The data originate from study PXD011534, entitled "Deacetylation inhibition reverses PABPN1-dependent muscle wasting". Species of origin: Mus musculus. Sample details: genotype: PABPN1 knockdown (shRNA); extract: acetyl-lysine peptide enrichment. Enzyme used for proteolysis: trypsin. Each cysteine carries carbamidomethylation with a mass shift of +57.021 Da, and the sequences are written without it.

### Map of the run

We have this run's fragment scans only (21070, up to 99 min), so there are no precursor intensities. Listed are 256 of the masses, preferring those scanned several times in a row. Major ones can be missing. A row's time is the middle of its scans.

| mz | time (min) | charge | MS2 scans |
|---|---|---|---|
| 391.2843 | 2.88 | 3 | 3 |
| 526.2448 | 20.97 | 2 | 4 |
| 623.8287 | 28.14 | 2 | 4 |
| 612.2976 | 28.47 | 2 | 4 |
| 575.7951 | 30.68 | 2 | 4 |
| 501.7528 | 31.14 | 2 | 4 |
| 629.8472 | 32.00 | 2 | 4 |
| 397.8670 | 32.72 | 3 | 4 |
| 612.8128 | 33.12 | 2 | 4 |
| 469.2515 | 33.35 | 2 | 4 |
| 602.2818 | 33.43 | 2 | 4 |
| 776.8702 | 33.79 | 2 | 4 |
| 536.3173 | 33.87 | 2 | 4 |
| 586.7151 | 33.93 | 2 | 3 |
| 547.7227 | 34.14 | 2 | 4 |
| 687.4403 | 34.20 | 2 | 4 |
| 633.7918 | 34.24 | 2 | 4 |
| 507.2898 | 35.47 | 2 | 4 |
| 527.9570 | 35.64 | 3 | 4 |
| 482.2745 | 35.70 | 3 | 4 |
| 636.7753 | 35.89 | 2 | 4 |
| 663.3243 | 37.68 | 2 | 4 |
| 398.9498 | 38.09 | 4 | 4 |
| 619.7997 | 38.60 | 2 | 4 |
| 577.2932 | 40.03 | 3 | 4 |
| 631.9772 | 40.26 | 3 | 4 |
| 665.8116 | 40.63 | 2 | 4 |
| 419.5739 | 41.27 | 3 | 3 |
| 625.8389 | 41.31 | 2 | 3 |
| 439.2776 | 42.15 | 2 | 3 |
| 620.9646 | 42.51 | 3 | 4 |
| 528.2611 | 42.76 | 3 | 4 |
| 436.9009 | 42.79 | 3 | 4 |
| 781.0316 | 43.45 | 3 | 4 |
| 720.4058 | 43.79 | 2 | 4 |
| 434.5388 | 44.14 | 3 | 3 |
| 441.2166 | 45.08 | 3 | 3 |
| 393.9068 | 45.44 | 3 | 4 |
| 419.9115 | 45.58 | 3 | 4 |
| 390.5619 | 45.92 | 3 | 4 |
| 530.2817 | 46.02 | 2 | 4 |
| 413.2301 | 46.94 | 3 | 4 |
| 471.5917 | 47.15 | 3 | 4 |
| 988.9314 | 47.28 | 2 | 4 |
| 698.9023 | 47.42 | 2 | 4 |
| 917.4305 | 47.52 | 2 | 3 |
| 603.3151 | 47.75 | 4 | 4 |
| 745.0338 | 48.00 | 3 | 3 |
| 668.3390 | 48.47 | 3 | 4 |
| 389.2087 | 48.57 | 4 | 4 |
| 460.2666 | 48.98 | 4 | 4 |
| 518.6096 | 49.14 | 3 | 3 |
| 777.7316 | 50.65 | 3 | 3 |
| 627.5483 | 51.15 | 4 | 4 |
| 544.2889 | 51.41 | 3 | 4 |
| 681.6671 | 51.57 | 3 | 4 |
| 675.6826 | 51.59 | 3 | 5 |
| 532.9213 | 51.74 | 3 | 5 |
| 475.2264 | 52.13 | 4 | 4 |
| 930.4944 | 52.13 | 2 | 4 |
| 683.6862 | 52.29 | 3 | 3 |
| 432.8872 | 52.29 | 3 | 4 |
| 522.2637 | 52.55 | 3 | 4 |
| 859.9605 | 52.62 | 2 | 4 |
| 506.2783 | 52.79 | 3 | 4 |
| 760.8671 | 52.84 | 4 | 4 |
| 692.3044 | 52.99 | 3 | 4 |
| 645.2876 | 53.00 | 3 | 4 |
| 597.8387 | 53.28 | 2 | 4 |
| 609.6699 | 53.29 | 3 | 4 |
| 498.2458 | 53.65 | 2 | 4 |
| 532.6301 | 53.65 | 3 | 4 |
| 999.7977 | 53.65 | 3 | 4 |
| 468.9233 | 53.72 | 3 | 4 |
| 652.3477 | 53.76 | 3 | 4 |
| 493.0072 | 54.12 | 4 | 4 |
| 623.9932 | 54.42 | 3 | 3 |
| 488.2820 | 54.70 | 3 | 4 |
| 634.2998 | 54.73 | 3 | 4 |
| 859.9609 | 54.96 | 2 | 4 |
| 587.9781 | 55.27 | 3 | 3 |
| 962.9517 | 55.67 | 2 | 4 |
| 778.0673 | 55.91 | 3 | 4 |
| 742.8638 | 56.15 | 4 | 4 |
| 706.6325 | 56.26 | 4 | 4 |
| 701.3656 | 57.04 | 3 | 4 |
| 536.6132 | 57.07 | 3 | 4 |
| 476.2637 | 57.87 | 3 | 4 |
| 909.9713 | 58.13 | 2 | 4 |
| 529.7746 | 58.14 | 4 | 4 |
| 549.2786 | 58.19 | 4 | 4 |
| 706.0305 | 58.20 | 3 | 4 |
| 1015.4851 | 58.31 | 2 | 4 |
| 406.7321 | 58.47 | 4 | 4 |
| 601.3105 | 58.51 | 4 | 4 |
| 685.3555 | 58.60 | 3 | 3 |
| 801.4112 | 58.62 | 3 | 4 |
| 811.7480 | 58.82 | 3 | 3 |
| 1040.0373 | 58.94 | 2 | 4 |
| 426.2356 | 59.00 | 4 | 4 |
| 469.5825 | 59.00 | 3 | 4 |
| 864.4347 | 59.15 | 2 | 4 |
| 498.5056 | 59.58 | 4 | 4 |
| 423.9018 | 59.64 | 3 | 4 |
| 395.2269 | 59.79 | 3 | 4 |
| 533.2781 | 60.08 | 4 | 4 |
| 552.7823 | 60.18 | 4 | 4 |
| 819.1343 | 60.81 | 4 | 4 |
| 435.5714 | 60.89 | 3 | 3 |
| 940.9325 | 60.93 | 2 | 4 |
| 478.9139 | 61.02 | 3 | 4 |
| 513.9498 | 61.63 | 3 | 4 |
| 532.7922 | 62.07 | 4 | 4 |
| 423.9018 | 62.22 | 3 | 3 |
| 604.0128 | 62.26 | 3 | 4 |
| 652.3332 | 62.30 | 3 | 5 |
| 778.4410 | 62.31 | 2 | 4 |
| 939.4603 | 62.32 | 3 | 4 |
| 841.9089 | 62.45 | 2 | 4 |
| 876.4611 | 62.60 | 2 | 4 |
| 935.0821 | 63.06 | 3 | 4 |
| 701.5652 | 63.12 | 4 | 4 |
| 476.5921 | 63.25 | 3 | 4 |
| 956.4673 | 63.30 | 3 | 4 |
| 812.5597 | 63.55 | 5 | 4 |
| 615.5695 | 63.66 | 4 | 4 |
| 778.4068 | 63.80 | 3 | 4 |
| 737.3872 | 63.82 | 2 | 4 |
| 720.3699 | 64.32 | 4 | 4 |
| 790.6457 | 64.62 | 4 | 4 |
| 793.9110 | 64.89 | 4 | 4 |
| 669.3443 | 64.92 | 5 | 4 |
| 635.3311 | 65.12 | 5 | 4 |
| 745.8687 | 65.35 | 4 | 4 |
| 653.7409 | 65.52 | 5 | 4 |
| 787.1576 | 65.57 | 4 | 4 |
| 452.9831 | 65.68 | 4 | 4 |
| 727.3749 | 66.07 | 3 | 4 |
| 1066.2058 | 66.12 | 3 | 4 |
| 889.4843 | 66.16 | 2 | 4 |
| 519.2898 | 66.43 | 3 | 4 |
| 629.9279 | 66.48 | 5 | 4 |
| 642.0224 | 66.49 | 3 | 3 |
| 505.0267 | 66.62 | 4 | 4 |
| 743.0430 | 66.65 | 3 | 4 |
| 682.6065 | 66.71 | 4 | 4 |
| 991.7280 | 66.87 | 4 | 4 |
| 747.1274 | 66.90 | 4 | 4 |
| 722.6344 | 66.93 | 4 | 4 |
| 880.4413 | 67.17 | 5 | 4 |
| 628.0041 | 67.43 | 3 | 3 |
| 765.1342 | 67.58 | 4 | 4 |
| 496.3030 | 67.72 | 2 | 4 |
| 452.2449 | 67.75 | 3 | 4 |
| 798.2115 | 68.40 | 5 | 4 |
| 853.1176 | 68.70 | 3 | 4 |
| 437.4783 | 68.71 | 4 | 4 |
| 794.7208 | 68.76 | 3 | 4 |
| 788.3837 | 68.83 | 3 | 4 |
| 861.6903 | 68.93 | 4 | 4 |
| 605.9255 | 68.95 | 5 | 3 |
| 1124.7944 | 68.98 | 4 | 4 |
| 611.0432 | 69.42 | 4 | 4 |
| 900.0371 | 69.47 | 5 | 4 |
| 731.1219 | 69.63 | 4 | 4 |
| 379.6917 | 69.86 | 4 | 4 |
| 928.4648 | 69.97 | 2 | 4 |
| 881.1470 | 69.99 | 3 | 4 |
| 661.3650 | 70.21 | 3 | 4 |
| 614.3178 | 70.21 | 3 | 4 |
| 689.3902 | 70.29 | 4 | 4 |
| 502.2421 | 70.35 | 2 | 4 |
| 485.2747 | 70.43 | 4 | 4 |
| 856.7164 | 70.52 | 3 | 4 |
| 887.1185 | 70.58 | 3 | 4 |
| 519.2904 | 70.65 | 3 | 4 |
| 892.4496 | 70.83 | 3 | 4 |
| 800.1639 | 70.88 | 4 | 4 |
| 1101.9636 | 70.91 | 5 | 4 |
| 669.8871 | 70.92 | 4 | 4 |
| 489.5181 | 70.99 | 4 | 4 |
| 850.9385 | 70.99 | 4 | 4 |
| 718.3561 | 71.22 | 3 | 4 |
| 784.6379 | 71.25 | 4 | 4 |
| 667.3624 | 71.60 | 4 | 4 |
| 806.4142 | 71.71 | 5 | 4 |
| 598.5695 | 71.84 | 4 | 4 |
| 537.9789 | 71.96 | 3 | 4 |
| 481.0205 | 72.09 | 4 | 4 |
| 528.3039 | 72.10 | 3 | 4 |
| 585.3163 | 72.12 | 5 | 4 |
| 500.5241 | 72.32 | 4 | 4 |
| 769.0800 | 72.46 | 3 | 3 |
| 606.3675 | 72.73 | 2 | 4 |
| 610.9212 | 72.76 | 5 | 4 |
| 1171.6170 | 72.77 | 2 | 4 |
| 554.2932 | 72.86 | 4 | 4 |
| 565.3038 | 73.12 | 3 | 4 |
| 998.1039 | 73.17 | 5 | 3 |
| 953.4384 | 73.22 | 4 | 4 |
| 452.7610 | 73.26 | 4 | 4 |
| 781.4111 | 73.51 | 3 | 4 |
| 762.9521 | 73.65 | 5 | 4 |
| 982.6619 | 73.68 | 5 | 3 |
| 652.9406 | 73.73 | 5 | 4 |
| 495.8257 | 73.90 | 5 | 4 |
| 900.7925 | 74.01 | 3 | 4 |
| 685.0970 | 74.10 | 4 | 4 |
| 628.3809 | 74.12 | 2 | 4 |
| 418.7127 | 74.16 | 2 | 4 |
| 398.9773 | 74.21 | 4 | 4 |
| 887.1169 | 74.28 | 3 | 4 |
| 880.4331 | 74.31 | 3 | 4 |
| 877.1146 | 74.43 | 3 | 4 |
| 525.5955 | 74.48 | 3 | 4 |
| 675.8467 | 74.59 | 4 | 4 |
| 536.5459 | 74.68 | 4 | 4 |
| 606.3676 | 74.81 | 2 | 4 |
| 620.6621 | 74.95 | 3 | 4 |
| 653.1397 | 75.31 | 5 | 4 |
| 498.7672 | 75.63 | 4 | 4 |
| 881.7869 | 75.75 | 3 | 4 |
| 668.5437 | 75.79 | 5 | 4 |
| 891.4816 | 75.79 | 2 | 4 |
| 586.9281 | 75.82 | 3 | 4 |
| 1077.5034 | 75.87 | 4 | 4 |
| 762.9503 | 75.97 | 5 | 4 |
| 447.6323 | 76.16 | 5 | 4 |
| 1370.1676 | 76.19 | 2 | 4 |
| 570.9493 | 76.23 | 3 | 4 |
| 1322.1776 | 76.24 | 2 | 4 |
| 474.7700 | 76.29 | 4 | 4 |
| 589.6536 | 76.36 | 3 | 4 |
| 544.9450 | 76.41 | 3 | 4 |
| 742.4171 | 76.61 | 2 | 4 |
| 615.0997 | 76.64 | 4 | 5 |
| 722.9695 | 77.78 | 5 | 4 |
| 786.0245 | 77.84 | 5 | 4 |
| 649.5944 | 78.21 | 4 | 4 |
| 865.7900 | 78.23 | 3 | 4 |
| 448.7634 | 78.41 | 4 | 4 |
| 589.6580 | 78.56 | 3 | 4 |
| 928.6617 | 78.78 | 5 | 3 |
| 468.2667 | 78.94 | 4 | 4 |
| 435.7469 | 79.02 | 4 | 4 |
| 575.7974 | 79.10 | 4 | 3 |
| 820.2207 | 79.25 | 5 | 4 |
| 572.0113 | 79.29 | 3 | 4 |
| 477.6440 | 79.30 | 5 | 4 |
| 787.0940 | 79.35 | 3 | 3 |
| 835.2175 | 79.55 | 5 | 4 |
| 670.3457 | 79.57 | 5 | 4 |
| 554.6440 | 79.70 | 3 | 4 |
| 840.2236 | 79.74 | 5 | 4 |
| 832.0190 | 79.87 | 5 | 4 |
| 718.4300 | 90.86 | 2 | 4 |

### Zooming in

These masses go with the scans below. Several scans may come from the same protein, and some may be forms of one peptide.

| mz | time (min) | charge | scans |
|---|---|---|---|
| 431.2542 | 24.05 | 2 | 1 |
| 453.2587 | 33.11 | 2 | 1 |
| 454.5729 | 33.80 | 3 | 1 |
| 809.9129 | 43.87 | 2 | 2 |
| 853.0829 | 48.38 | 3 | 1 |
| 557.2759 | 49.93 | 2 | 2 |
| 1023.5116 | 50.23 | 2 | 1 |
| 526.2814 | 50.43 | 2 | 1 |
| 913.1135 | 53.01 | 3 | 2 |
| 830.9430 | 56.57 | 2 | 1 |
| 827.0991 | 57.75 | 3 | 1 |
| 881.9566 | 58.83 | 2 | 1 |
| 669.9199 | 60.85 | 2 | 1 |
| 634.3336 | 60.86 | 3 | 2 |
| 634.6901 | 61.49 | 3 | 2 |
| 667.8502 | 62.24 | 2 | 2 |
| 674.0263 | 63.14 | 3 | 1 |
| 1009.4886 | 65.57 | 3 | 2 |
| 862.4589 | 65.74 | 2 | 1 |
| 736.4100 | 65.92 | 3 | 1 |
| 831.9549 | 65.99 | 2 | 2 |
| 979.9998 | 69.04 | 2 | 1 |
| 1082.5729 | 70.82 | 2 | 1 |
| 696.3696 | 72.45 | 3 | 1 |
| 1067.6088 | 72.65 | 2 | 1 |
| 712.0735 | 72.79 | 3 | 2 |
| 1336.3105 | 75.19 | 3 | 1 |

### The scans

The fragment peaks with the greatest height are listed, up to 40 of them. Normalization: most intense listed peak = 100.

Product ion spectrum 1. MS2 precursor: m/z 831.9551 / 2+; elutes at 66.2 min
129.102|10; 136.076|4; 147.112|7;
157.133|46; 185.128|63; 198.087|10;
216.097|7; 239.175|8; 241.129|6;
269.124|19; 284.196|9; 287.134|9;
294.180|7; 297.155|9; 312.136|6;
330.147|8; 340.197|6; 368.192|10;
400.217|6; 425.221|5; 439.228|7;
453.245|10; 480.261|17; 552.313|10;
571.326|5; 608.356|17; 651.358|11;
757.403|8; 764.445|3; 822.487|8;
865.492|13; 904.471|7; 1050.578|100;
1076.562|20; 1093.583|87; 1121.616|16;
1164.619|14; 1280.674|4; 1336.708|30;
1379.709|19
First choice: ALVGGTAPMTIK[+43.0058]WFK
Confidence in the match: highly likely
Other contenders: -
Peak assignments: y8 (1093.583) | b2 (185.128) | a2 (157.133) | y8-NH3 (1076.562) | y12 (1379.709) | y3 (480.261) | y9 (1164.619) | y6 (865.492) | y4 (651.358) | b7-H2O (552.313) | int. GGT-H2O (198.087) | y1-H2O (129.102) | int. GGTA (287.134) | b3 (284.196) | int. PMT (330.147) | y1 (147.112) | int. GGT (216.097) | y2 (294.180) | int. PMT-H2O (312.136) | y5 (764.445)

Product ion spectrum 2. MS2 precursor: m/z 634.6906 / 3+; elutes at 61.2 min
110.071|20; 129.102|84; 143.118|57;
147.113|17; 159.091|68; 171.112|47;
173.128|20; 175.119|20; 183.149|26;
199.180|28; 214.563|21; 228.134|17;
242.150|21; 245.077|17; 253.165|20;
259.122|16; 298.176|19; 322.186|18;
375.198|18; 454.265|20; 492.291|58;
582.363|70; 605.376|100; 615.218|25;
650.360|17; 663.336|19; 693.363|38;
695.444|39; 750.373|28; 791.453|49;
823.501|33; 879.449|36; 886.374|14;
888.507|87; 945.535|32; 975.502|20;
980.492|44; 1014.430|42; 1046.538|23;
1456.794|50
First choice: LKGSPVIQVTWFK[+43.0058]NNK
Confidence in the match: highly likely
Other contenders: -
Peak assignments: y1-H2O (129.102) | b6 (582.363) | imm. W (159.091) | y7 (980.492) | b7 (695.444) | y5 (693.363) | y6 (879.449) | b8 (823.501) | b5^2 (242.150) | y3 (375.198) | y1 (147.113)

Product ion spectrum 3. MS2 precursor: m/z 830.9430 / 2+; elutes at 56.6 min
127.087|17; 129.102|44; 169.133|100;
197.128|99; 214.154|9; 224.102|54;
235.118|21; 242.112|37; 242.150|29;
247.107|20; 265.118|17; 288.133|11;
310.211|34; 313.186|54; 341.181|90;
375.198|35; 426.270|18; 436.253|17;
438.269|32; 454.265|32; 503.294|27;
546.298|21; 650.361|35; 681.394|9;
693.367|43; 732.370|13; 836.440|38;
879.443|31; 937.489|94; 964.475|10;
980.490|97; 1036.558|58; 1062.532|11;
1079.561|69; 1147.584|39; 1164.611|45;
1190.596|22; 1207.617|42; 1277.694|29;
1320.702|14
Compared with scan 2, this peptide measures about 241.18 Da lighter. Recurring here: scan 2's y3, y5, y6 and y7. Moved by the same mass: that scan's b6 to 341.181 (b4 here), b7 to 454.265 (b5 here).
First choice: GSPVIQVTWFK[+43.0058]NNK
Confidence in the match: highly likely
Other contenders: -
Peak assignments: int. PV-CO (169.133) | int. PV (197.128) | y7 (980.490) | b4 (341.181) | y8 (1079.561) | a4 (313.186) | b3-H2O (224.102) | y1-H2O (129.102) | y5 (693.367) | y9 (1207.617) | b3 (242.112) | y3 (375.198) | int. PVI (310.211) | b5 (454.265) | int. PVIQ (438.269) | y6 (879.443) | int. IQ (242.150) | y9-NH3 (1190.596) | y4 (546.298) | a5 (426.270) | b5-H2O (436.253) | y10 (1320.702) | y8-NH3 (1062.532) | int. TW (288.133) | b7 (681.394) | int. IQ-CO (214.154)

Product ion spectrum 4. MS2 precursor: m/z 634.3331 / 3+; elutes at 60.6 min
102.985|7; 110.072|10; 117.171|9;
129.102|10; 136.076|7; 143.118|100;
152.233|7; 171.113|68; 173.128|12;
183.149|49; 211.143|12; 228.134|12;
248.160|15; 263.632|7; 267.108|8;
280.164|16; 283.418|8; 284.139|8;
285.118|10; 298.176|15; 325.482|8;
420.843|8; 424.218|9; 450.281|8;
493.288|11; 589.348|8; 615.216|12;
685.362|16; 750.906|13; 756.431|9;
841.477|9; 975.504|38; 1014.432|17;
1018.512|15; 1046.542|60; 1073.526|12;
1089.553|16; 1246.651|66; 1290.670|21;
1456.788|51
First choice: VAGSSPISIAWFHEK[+43.0058]TK
Confidence in the match: less likely
Other contenders: -
Peak assignments: a2 (143.118) | b2 (171.113) | y8 (1089.553) | int. SPI-H2O (280.164) | y5 (685.362) | y7 (1018.512) | int. SPI (298.176) | y2 (248.160) | b3 (228.134) | imm. H (110.072) | y1-H2O (129.102)

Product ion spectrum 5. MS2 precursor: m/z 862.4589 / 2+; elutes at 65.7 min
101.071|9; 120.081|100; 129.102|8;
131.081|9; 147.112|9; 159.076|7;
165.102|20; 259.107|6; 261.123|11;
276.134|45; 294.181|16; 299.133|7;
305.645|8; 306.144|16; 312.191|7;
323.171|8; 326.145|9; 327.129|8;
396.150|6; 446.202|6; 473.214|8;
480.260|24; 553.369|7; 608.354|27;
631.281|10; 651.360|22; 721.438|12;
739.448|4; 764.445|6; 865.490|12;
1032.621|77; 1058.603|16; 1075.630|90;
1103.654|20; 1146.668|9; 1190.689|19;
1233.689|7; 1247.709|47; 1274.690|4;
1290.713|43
First choice: SAFQGSAPLTIK[+43.0058]WFK
Confidence in the match: highly likely
Other contenders: -
Peak assignments: imm. F (120.081) | y8 (1075.630) | int. FQ (276.134) | y11 (1290.713) | y3 (480.260) | y4 (651.360) | y2 (294.181) | y8-NH3 (1058.603) | b3 (306.144) | y6 (865.490) | b7-H2O (631.281) | imm. Q (101.071) | y9 (1146.668) | y1 (147.112) | a2 (131.081) | b5-H2O (473.214) | y1-H2O (129.102) | b2 (159.076) | y10 (1233.689) | int. PLT (312.191) | y5 (764.445)

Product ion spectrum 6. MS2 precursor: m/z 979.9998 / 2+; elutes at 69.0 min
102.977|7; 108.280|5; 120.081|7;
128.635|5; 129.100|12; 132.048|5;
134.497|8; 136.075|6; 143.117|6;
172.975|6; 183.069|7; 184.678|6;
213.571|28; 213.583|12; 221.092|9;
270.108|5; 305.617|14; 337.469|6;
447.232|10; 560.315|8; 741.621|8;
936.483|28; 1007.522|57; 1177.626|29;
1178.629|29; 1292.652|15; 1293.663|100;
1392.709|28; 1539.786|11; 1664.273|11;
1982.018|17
First choice: YGISFVDGLATFQISNAR
Confidence in the match: highly likely
Other contenders: -
Peak assignments: y9 (1007.522) | y11 isotope (1178.629) | y11 (1177.626) | y8 (936.483) | y12 (1292.652) | y4 (447.232) | b2 (221.092) | y5 (560.315) | imm. F (120.081) | imm. Y (136.075)

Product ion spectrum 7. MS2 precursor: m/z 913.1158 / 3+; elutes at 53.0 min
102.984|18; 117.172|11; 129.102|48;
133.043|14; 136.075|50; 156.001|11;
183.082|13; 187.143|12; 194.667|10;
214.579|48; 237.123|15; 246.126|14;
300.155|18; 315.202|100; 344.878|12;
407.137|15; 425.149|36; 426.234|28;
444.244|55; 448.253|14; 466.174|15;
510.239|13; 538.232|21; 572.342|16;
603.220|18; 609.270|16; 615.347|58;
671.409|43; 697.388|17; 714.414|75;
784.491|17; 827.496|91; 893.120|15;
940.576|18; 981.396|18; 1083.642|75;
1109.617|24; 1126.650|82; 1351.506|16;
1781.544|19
First choice: YTCLAENEAGSQTSVGELIVK[+43.0058]EPAK
Confidence in the match: about even
Other contenders: -
Peak assignments: y3 (315.202) | y7 (827.496) | y10 (1126.650) | y6 (714.414) | y5 (615.347) | y4 (444.244) | imm. Y (136.075) | y1-H2O (129.102) | b3 (425.149) | y4-H2O (426.234) | y10-NH3 (1109.617) | b4 (538.232) | int. GEL (300.155) | y8 (940.576) | b8 (981.396) | y6-NH3 (697.388) | b5 (609.270) | b3-H2O (407.137) | a2 (237.123) | imm. C(cam) (133.043) | a4 (510.239)

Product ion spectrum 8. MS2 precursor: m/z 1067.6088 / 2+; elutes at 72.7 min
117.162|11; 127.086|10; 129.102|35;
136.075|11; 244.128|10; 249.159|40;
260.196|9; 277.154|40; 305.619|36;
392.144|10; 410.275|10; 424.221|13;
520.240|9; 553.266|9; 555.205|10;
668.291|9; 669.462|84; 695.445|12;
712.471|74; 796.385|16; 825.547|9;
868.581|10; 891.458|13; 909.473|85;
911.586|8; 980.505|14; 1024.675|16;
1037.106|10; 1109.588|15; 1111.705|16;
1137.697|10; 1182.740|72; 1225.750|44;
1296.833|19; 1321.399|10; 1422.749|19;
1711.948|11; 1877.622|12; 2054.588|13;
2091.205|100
First choice: IYFEDKIASLEIPLAK[+43.0058]LK
Confidence in the match: more likely than not
Other contenders: -
Peak assignments: b7 (909.473) | y6 (712.471) | y11 (1225.750) | b2 (277.154) | a2 (249.159) | y1-H2O (129.102) | b12 (1422.749) | b6 (796.385) | b8 (980.505) | b7-H2O (891.458) | b3 (424.221) | y6-NH3 (695.445) | imm. Y (136.075) | int. FED (392.144) | int. YFED (555.205) | int. DK (244.128) | int. FEDK (520.240) | y2 (260.196) | b4 (553.266) | b5 (668.291) | y7 (825.547)

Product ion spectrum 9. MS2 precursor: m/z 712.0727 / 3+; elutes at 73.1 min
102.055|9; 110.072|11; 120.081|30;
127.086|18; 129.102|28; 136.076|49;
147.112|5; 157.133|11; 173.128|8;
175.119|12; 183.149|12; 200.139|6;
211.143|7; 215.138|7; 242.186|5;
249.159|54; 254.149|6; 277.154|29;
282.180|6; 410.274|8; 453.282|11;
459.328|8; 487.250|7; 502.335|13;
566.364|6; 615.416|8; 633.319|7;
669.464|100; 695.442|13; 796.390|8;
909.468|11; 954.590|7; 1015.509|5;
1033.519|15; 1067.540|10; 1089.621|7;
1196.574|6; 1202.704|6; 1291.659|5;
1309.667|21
First choice: IYFEDKIASLEIPLAK[+43.0058]LK
Confidence in the match: highly likely
Other contenders: -
Peak assignments: a2 (249.159) | imm. Y (136.076) | imm. F (120.081) | b2 (277.154) | y1-H2O (129.102) | b11 (1309.667) | y6-NH3 (695.442) | y4 (502.335) | int. IP-CO (183.149) | int. PLAK[+43.0058] (453.282) | b7 (909.468) | b9 (1067.540) | imm. E (102.055) | y5 (615.416) | b6 (796.390) | int. IP (211.143) | y8 (954.590) | int. PLAK[+43.0058]L (566.364) | int. PLA (282.180) | y1 (147.112) | y2-H2O (242.186) | b11-H2O (1291.659)

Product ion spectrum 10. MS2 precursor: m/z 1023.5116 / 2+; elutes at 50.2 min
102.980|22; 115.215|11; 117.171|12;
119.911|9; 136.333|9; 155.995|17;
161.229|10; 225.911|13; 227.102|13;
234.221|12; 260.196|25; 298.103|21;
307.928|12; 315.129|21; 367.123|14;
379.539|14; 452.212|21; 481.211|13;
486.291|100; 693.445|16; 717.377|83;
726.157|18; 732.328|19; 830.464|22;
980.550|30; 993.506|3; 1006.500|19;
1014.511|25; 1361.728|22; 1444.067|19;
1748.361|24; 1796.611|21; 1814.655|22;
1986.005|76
First choice: QGESIQLECK[+42.0106]ISGSPEIK picked at isotope +1
Confidence in the match: highly likely
Other contenders: -
Peak assignments: y4 (486.291) | y7 (717.377) | y2 (260.196) | y8 (830.464) | b3 (315.129) | b3-NH3 (298.103)

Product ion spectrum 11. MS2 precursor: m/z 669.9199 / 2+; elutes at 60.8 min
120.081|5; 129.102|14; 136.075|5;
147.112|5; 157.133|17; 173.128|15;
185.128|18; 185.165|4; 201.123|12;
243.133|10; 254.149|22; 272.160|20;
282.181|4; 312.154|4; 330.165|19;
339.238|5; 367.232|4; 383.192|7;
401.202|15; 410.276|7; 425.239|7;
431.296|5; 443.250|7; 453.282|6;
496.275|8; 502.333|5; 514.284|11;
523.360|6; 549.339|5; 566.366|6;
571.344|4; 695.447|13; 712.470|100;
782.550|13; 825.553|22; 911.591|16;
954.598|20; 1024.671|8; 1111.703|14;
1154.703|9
Relative to scan 9, the neutral mass is about 795.37 Da lighter. Shared peaks include that scan's y1, y4 and y8. Shifted by that mass: scan 9's b11 to 514.284 (b5 here).
First choice: IASLEIPLAK[+43.0058]LK
Confidence in the match: highly likely
Other contenders: -
Peak assignments: y6 (712.470) | y7 (825.553) | b3-H2O (254.149) | y8 (954.598) | b3 (272.160) | int. SLE (330.165) | b2 (185.128) | a2 (157.133) | int. ASLE (401.202) | int. SL-CO (173.128) | y1-H2O (129.102) | y6-NH3 (695.447) | int. SL (201.123) | b5 (514.284) | int. LE (243.133) | y10 (1154.703) | b5-H2O (496.275) | int. SLEI (443.250) | int. PLAK[+43.0058]L (566.366) | int. PLAK[+43.0058] (453.282) | y4 (502.333) | y1 (147.112) | y3 (431.296) | int. PLA (282.181) | b4-H2O (367.232) | int. SLE-H2O (312.154)

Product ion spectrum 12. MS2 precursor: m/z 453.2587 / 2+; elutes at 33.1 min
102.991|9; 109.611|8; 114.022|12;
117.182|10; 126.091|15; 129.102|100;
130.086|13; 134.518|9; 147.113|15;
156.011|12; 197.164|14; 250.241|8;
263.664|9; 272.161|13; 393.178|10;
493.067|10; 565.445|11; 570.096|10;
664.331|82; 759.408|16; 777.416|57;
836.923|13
First choice: KLTK[+42.0106]MDK
Confidence in the match: highly likely
Other contenders: -
Peak assignments: y1-H2O (129.102) | y5 (664.331) | y6 (777.416) | b6 (759.408) | imm. K(ac)-NH3 (126.091) | y1 (147.113) | y1-NH3 (130.086) | int. TK[+42.0106] (272.161) | y3 (393.178)

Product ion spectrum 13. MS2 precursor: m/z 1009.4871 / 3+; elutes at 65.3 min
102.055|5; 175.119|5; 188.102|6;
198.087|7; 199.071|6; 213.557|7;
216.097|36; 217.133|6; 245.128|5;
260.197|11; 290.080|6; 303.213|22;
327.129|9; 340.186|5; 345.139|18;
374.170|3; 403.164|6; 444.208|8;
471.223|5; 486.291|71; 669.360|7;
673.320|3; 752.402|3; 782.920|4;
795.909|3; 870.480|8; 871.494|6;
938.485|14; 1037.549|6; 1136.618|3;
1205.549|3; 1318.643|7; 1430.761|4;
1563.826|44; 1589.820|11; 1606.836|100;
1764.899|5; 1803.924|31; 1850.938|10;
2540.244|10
First choice: NTEVSLECELSGTPPFEVVWYK[+43.0058]DKR
Confidence in the match: about even
Other contenders: -
Peak assignments: y12 (1606.836) | b2 (216.097) | y2 (303.213) | b3 (345.139) | y6 (938.485) | y12-NH3 (1589.820) | b3-H2O (327.129) | b4 (444.208) | b2-H2O (198.087) | int. PPFEVV (669.360) | a2 (188.102) | b2-NH3 (199.071) | int. EC (290.080) | y7 (1037.549) | int. PF-CO (217.133) | int. LEC (403.164) | imm. E (102.055) | int. PPFE (471.223) | int. PF (245.128) | y1 (175.119) | y14 (1764.899) | y8 (1136.618) | int. PFE (374.170) | y5 (752.402)

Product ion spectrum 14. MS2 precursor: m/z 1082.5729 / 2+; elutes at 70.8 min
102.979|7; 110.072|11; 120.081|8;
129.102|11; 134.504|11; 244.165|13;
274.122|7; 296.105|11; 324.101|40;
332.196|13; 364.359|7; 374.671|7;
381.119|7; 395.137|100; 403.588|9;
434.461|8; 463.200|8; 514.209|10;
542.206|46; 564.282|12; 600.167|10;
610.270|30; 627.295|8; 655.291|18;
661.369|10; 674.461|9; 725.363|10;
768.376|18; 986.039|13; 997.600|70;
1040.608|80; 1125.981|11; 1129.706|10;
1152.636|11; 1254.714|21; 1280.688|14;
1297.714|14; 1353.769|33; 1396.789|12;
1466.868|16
First choice: unknown

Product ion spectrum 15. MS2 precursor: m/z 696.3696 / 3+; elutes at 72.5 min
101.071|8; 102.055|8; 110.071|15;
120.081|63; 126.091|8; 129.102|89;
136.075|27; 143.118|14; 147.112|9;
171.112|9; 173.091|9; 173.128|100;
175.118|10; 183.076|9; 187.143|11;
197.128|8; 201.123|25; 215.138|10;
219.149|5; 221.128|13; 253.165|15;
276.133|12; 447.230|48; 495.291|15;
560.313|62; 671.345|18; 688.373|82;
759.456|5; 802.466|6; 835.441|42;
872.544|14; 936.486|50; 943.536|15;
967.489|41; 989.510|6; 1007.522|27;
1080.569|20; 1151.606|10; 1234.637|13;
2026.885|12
Against scan 6, this peptide measures about 128.10 Da heavier. The peaks in common include scan 6's y4, y5, y8 and y9.
First choice: KYGISFVDGLATFQISNAR
Confidence in the match: highly likely
Other contenders: -
Peak assignments: int. IS-CO (173.128) | y6 (688.373) | imm. F (120.081) | y5 (560.313) | y8 (936.486) | y4 (447.230) | y7 (835.441) | b9 (967.489) | y9 (1007.522) | imm. Y (136.075) | int. IS (201.123) | b10 (1080.569) | y6-NH3 (671.345) | int. GI-CO (143.118) | b12-H2O (1234.637) | int. FQ (276.133) | y1 (175.118) | b11 (1151.606) | int. AT (173.091) | int. GI (171.112) | imm. Q (101.071) | y9-H2O (989.510)

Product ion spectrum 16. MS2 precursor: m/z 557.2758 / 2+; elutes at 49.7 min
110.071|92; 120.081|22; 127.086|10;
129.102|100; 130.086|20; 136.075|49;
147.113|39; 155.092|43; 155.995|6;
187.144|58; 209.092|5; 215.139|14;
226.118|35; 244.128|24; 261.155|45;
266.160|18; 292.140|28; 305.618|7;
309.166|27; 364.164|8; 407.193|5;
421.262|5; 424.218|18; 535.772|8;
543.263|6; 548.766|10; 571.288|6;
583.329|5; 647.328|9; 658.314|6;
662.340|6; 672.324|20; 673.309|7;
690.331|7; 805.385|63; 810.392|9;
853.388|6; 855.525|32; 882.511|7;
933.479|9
First choice: HK[+43.0058]FSFYNK
Confidence in the match: more likely than not
Other contenders: [+43.0058]-HKFSFYNK (less likely)
The site of the modification is ambiguous.
Peak assignments (best match): y1-H2O (129.102) | imm. H (110.071) | y6 (805.385) | imm. Y (136.075) | y2 (261.155) | y1 (147.113) | b2-NH3 (292.140) | b2 (309.166) | y2-NH3 (244.128) | imm. F (120.081) | b5-H2O (672.324) | y1-NH3 (130.086) | y3 (424.218) | parent-NH3^2 (548.766) | b5-NH3 (673.309) | b5 (690.331) | b6 (853.388) | y4 (571.288) | y5 (658.314) | a5 (662.340) | b4 (543.263) | y3-NH3 (407.193)

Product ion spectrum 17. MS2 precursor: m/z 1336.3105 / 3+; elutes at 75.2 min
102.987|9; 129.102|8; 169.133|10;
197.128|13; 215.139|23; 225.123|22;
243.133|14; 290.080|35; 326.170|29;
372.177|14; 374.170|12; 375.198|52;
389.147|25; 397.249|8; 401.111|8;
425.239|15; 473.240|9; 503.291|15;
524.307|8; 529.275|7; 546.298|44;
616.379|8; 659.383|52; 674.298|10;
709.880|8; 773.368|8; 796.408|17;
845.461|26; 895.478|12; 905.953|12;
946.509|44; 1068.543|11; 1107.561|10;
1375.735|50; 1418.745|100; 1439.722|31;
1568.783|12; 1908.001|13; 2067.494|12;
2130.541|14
First choice: ELEPVEVVKDSDVELECEVMGTTPFEVTWLK[+43.0058]NNK
Confidence in the match: about even
Other contenders: -
Peak assignments: y11 (1418.745) | y5 (659.383) | y3 (375.198) | y7 (946.509) | y4 (546.298) | int. EC (290.080) | b13 (1439.722) | int. EPV (326.170) | y6 (845.461) | int. CEV (389.147) | a2 (215.139) | b2-H2O (225.123) | b7 (796.408) | int. PVEV (425.239) | b3 (372.177) | b2 (243.133) | int. PV (197.128) | b8 (895.478) | b14 (1568.783) | b16^2 (905.953) | int. PFE (374.170) | int. PV-CO (169.133) | int. PFEV (473.240) | int. PVEVV (524.307) | y11^2 (709.880) | y1-H2O (129.102) | y4-NH3 (529.275)

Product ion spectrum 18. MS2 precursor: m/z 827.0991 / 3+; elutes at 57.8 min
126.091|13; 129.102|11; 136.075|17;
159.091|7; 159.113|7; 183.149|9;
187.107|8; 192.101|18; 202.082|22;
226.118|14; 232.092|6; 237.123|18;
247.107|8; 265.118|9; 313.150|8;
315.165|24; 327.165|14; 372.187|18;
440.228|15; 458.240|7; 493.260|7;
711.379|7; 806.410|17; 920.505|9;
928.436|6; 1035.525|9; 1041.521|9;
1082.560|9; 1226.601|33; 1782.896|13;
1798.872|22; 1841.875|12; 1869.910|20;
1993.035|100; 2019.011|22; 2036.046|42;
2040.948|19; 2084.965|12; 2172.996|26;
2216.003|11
First choice: VSGSLPISAQWFK[+43.0058]DGKEISTSAK
Confidence in the match: less likely
Other contenders: -
Peak assignments: y18 (2036.046) | int. GKE (315.165) | y18-NH3 (2019.011) | b3-H2O (226.118) | y1-H2O (129.102) | y9 (920.505) | y10 (1035.525) | b2 (187.107) | b4-H2O (313.150) | imm. W (159.091) | a2 (159.113) | y5 (493.260) | int. SGS (232.092)

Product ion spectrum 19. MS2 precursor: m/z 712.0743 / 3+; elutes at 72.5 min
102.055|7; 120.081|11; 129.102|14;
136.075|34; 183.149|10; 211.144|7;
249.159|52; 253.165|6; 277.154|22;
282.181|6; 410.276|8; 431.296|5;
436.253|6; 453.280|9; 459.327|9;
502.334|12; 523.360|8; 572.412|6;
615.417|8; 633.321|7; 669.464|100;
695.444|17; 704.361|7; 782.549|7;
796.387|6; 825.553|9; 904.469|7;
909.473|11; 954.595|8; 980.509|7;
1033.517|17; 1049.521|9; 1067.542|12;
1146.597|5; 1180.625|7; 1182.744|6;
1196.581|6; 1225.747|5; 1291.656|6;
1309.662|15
The same precursor as scan 9. Shared peaks include that scan's b2, b6, b7, b9, b11, y4, y5 and y8.
First choice: IYFEDKIASLEIPLAK[+43.0058]LK
Confidence in the match: highly likely
Other contenders: -
Peak assignments: a2 (249.159) | imm. Y (136.075) | b2 (277.154) | y6-NH3 (695.444) | b11 (1309.662) | y1-H2O (129.102) | y4 (502.334) | b9 (1067.542) | imm. F (120.081) | b7 (909.473) | int. IP-CO (183.149) | y7 (825.553) | b9-H2O (1049.521) | int. PLAK[+43.0058] (453.280) | y5 (615.417) | y8 (954.595) | b10 (1180.625) | b8 (980.509) | int. IP (211.144) | imm. E (102.055) | b6 (796.387) | b11-H2O (1291.656) | int. PLA (282.181) | y11 (1225.747) | y3 (431.296)

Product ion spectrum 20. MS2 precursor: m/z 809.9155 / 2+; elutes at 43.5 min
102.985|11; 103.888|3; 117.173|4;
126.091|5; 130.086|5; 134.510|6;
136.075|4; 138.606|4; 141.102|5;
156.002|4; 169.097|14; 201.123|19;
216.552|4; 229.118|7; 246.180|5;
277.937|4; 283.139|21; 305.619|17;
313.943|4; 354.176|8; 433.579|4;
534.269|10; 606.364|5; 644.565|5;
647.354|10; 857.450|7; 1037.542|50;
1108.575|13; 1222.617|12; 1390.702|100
First choice: VEPANAGK[+42.0106]YICQVK
Confidence in the match: almost certain
Other contenders: -
Peak assignments: y12 (1390.702) | y8 (1037.542) | int. PAN (283.139) | a2 (201.123) | int. PA (169.097) | y9 (1108.575) | y10 (1222.617) | y4 (534.269) | y5 (647.354) | int. PANA (354.176) | b2 (229.118) | imm. K(ac)-NH3 (126.091) | int. PA-CO (141.102) | y1-NH3 (130.086) | y2 (246.180) | imm. Y (136.075)

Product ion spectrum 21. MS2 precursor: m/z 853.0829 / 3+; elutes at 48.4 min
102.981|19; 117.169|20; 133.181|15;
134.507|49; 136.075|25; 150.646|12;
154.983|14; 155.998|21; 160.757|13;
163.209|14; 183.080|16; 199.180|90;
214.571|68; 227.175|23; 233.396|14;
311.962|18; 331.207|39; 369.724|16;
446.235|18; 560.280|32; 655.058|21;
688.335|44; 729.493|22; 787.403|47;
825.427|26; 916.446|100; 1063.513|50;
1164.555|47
First choice: IISTEKK[+42.0106]DSGEYTFEVQNDVGR
Confidence in the match: about even
Other contenders: IISTEK[+42.0106]KDSGEYTFEVQNDVGR (about even)
The site of the modification is ambiguous.
Peak assignments (best match): y8 (916.446) | a2 (199.180) | y9 (1063.513) | y10 (1164.555) | y7 (787.403) | y6 (688.335) | y3 (331.207) | y5 (560.280) | imm. Y (136.075) | b2 (227.175) | y4 (446.235)

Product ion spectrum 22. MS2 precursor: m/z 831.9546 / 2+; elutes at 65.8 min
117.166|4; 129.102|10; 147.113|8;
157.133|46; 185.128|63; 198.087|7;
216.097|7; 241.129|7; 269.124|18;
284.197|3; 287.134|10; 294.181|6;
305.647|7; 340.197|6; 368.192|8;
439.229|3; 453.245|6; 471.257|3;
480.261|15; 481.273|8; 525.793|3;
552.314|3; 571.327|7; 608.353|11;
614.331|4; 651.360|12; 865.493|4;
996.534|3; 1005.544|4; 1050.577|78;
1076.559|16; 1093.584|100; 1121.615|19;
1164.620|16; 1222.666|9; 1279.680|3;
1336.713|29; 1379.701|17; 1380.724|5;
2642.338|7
Same precursor as scan 1 and at about the same time. Shared peaks include that scan's y1, y2, y3, y4, y6, y8, y9 and y12.
First choice: ALVGGTAPMTIK[+43.0058]WFK
Confidence in the match: highly likely
Other contenders: -
Peak assignments: y8 (1093.584) | b2 (185.128) | a2 (157.133) | y12 (1379.701) | y9 (1164.620) | y8-NH3 (1076.559) | y3 (480.261) | y4 (651.360) | y1-H2O (129.102) | int. GGTA (287.134) | b6-H2O (481.273) | y1 (147.113) | int. GGT (216.097) | int. GGT-H2O (198.087) | y2 (294.181) | int. PMTIK[+43.0058] (614.331) | y6 (865.493) | b7-H2O (552.314) | b3 (284.197) | y7 (996.534)

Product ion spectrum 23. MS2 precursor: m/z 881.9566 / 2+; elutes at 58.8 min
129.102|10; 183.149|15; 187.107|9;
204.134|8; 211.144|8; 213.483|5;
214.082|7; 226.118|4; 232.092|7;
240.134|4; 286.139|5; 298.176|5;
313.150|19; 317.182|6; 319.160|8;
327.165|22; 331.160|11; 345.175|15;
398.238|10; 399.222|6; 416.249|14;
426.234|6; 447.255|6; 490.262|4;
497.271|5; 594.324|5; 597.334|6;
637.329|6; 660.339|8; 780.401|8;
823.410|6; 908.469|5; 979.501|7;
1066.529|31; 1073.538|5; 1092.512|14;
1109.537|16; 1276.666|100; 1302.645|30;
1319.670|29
First choice: none found

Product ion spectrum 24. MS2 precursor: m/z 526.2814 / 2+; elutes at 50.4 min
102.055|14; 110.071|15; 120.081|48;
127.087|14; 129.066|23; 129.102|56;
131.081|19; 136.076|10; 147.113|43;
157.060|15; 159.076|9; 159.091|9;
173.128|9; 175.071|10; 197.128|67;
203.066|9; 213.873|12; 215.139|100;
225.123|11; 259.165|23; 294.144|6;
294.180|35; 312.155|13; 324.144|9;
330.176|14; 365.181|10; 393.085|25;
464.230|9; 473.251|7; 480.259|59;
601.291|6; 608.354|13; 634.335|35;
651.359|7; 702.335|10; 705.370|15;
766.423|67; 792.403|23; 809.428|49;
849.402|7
First choice: EISAK[+42.0106]WFK picked at isotope +1
Confidence in the match: less likely
Other contenders: ELSAK[+42.0106]WFK picked at isotope +1 (less likely)
These differ only by I and L, which have the same mass.
Peak assignments (best match): a2 (215.139) | y3 (480.259) | y1-H2O (129.102) | imm. F (120.081) | y1 (147.113) | y2 (294.180) | a1 (102.055) | b3-H2O (312.155) | b2-H2O (225.123) | imm. W (159.091)

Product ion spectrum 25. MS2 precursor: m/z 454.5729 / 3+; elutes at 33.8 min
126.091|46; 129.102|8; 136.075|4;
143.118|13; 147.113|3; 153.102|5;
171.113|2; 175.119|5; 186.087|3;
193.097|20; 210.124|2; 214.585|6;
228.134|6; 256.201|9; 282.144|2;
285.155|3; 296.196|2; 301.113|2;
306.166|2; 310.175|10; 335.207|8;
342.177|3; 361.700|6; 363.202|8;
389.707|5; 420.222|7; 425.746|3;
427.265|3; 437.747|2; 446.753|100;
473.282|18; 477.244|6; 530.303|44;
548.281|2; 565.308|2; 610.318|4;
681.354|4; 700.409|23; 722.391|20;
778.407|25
First choice: DGQK[+42.0106]LPAGKDYK
Confidence in the match: highly likely
Other contenders: -
Peak assignments: imm. K(ac)-NH3 (126.091) | y7 (778.407) | imm. K(ac) (143.118) | y2 (310.175) | y1-H2O (129.102) | y7^2 (389.707) | imm. Y (136.075) | y5 (610.318) | b6 (681.354) | y1 (147.113) | b3 (301.113)

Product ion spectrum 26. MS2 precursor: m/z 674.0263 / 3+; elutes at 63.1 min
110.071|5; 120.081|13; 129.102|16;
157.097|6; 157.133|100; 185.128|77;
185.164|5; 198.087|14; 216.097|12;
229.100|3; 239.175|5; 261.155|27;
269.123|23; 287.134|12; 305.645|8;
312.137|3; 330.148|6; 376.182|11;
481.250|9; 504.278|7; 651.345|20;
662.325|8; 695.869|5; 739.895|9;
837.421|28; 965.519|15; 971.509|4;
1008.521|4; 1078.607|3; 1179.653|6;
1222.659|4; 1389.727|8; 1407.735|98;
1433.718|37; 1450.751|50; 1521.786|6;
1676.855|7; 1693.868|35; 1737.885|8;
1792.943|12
First choice: unknown

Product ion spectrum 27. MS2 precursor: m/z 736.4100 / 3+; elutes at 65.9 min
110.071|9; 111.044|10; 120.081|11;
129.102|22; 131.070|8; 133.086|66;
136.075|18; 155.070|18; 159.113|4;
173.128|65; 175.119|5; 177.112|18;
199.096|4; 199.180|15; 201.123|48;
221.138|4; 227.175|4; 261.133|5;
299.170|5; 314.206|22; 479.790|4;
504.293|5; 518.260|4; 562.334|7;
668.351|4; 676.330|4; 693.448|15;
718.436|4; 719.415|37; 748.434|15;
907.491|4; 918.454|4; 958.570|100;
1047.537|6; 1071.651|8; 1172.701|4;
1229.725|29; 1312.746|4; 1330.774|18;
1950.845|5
First choice: SIILEGTYTGTLPISVTWKK
Confidence in the match: highly likely
Other contenders: -
Peak assignments: y8 (958.570) | a2 (173.128) | b2 (201.123) | y11 (1229.725) | b3 (314.206) | y1-H2O (129.102) | y12 (1330.774) | imm. Y (136.075) | y6 (748.434) | int. II-CO (199.180) | y9 (1071.651) | y4 (562.334) | y10 (1172.701) | y8^2 (479.790) | int. II (227.175)

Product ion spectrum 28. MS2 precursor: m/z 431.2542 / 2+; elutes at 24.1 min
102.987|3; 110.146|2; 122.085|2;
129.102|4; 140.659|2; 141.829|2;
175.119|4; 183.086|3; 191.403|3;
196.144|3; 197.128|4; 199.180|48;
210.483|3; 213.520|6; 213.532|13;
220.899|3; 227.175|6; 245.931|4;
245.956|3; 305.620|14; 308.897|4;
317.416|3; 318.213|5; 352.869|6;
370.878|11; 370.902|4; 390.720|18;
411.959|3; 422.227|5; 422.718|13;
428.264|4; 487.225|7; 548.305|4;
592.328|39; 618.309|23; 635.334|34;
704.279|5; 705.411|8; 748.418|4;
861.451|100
First choice: IISTEK[+43.0058]K
Confidence in the match: highly likely
Other contenders: -
Peak assignments: a2 (199.180) | y5 (635.334) | y5-NH3 (618.309) | b2 (227.175) | y2 (318.213) | y1-H2O (129.102) | y6 (748.418) | y4 (548.305)

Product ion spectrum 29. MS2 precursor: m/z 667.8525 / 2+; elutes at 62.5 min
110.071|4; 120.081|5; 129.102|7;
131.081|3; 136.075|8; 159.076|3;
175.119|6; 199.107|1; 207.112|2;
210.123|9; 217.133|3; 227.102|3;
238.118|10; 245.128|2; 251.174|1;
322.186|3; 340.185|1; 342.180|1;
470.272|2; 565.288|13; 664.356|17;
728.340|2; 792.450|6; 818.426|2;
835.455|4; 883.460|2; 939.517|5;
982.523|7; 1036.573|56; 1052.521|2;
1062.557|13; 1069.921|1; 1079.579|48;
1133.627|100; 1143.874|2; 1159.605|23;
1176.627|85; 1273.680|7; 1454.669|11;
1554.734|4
First choice: GTPPFK[+43.0058]VGWFR
Confidence in the match: highly likely
Other contenders: -
Peak assignments: y9 (1176.627) | y8 (1079.579) | y9-NH3 (1159.605) | y5 (664.356) | y4 (565.288) | y8-NH3 (1062.557) | b3-H2O (238.118) | y7 (982.523) | y1 (175.119) | imm. F (120.081) | y6 (835.455) | y2 (322.186) | int. PF-CO (217.133) | b2 (159.076) | a2 (131.081) | y6-NH3 (818.426) | int. PF (245.128) | int. TP (199.107) | int. PPF (342.180)

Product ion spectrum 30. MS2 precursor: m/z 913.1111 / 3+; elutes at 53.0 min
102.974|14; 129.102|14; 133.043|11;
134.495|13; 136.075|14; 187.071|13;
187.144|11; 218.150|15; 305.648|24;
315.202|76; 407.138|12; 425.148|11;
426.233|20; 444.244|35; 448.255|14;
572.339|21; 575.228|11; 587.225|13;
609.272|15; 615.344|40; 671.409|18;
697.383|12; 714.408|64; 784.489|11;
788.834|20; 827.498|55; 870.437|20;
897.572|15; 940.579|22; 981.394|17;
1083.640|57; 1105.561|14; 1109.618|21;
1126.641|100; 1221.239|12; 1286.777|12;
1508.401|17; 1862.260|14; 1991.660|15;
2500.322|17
First choice: YTCLAENEAGSQTSVGELIVK[+43.0058]EPAK
Confidence in the match: about even
Other contenders: -
Peak assignments: y10 (1126.641) | y3 (315.202) | y6 (714.408) | y7 (827.498) | y5 (615.344) | y4 (444.244) | y8 (940.579) | y10-NH3 (1109.618) | y4-H2O (426.233) | b8 (981.394) | y2 (218.150) | b5 (609.272) | imm. Y (136.075) | y1-H2O (129.102) | int. GE (187.071) | b3-H2O (407.138) | y6-NH3 (697.383) | b3 (425.148) | imm. C(cam) (133.043)

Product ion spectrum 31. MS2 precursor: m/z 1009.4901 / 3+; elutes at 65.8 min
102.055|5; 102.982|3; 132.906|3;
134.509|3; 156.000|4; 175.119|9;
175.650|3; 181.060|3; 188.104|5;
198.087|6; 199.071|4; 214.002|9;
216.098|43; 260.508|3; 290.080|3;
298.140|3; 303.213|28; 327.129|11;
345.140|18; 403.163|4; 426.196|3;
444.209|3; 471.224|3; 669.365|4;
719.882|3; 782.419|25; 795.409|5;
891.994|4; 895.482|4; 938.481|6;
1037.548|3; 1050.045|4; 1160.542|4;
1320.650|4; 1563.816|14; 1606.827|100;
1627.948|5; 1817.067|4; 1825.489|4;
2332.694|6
First choice: NTEVSLECELSGTPPFEVVWYK[+43.0058]DKR
Confidence in the match: less likely
Other contenders: -
Peak assignments: y12 (1606.827) | b2 (216.098) | y2 (303.213) | b3 (345.140) | b3-H2O (327.129) | y1 (175.119) | y6 (938.481) | b2-H2O (198.087) | y12-NH3^2 (795.409) | a2 (188.104) | imm. E (102.055) | int. LEC (403.163) | b2-NH3 (199.071) | y7 (1037.548) | b4 (444.209) | int. PPFE (471.224) | b4-H2O (426.196) | int. EC (290.080)

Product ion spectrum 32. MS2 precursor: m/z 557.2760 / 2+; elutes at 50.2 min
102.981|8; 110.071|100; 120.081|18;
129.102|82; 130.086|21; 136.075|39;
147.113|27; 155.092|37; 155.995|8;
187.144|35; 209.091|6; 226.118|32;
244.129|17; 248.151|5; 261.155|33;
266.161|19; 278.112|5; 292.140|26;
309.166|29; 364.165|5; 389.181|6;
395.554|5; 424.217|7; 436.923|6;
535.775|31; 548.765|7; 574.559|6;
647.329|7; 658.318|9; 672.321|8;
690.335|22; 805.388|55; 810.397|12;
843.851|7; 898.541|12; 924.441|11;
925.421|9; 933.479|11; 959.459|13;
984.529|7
First choice: HK[+42.0106]FSFYNK picked at isotope +1
Confidence in the match: highly likely
Other contenders: -
Peak assignments: imm. H (110.071) | y1-H2O (129.102) | y6 (805.388) | imm. Y (136.075) | y2 (261.155) | y1 (147.113) | y1-NH3 (130.086) | imm. F (120.081) | y2-NH3 (244.129) | y5 (658.318) | b5-NH3 (672.321) | y3 (424.217) | int. YN (278.112)

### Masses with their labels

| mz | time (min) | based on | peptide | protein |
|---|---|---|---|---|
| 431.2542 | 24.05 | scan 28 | IISTEK[+43.0058]K | Ttn |
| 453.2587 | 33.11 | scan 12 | KLTK[+42.0106]MDK | Ttn |
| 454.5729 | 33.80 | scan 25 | DGQK[+42.0106]LPAGKDYK | Ttn |
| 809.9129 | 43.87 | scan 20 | VEPANAGK[+42.0106]YICQVK | Ttn |
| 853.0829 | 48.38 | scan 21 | IISTEKK[+42.0106]DSGEYTFEVQNDVGR (site uncertain) | Ttn |
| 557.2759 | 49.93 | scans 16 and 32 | HK[+42.0106]FSFYNK picked at isotope +1 | Ttn |
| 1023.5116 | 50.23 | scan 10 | QGESIQLECK[+42.0106]ISGSPEIK picked at isotope +1 | Ttn |
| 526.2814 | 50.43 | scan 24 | EISAK[+42.0106]WFK picked at isotope +1 (only a guess) | Ttn, if the peptide is right |
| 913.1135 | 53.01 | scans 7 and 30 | YTCLAENEAGSQTSVGELIVK[+43.0058]EPAK (only a guess) | Ttn, if the peptide is right |
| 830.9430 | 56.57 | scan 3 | GSPVIQVTWFK[+43.0058]NNK | Ttn |
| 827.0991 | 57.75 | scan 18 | VSGSLPISAQWFK[+43.0058]DGKEISTSAK (only a guess) | Ttn, if the peptide is right |
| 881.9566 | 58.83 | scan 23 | no label | - |
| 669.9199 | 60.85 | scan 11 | IASLEIPLAK[+43.0058]LK | Ttn |
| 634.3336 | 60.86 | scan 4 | VAGSSPISIAWFHEK[+43.0058]TK (only a guess) | Ttn, if the peptide is right |
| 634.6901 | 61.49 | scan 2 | LKGSPVIQVTWFK[+43.0058]NNK | Ttn |
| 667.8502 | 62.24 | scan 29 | GTPPFK[+43.0058]VGWFR | Ttn |
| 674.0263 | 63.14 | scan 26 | no label | - |
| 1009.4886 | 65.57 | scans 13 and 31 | NTEVSLECELSGTPPFEVVWYK[+43.0058]DKR (only a guess) | Ttn, if the peptide is right |
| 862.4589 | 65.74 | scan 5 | SAFQGSAPLTIK[+43.0058]WFK | Ttn |
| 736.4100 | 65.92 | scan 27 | SIILEGTYTGTLPISVTWKK | Ttn |
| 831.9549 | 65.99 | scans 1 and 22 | ALVGGTAPMTIK[+43.0058]WFK | Ttn |
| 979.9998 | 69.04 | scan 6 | YGISFVDGLATFQISNAR | Ttn |
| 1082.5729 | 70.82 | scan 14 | no label | - |
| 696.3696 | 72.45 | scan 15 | KYGISFVDGLATFQISNAR | Ttn |
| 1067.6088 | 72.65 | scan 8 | IYFEDKIASLEIPLAK[+43.0058]LK (uncertain) | Ttn, if the peptide is right |
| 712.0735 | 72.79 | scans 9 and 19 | IYFEDKIASLEIPLAK[+43.0058]LK | Ttn |
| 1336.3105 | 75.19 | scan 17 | ELEPVEVVKDSDVELECEVMGTTPFEVTWLK[+43.0058]NNK (only a guess) | Ttn, if the peptide is right |

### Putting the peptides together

- Scans 1, 2, 3, 5, 6, 9, 10, 11, 12, 15, 16, 19, 20, 21, 22, 25, 27, 28, 29 and 32: 17 peptides of Titin (Ttn, A2ASS6). These scans cover residues 4568-4597, 4649-4664, 5115-5129, 5526-5547, 5677-5691, 5795-5813, 6130-6136, 6561-6574, 6638-6645, 6806-6816, 6890-6909 and 7266-7283 of its 35213 residues. Scans 4, 7, 8, 13, 17, 18, 24, 30 and 31 may belong here too.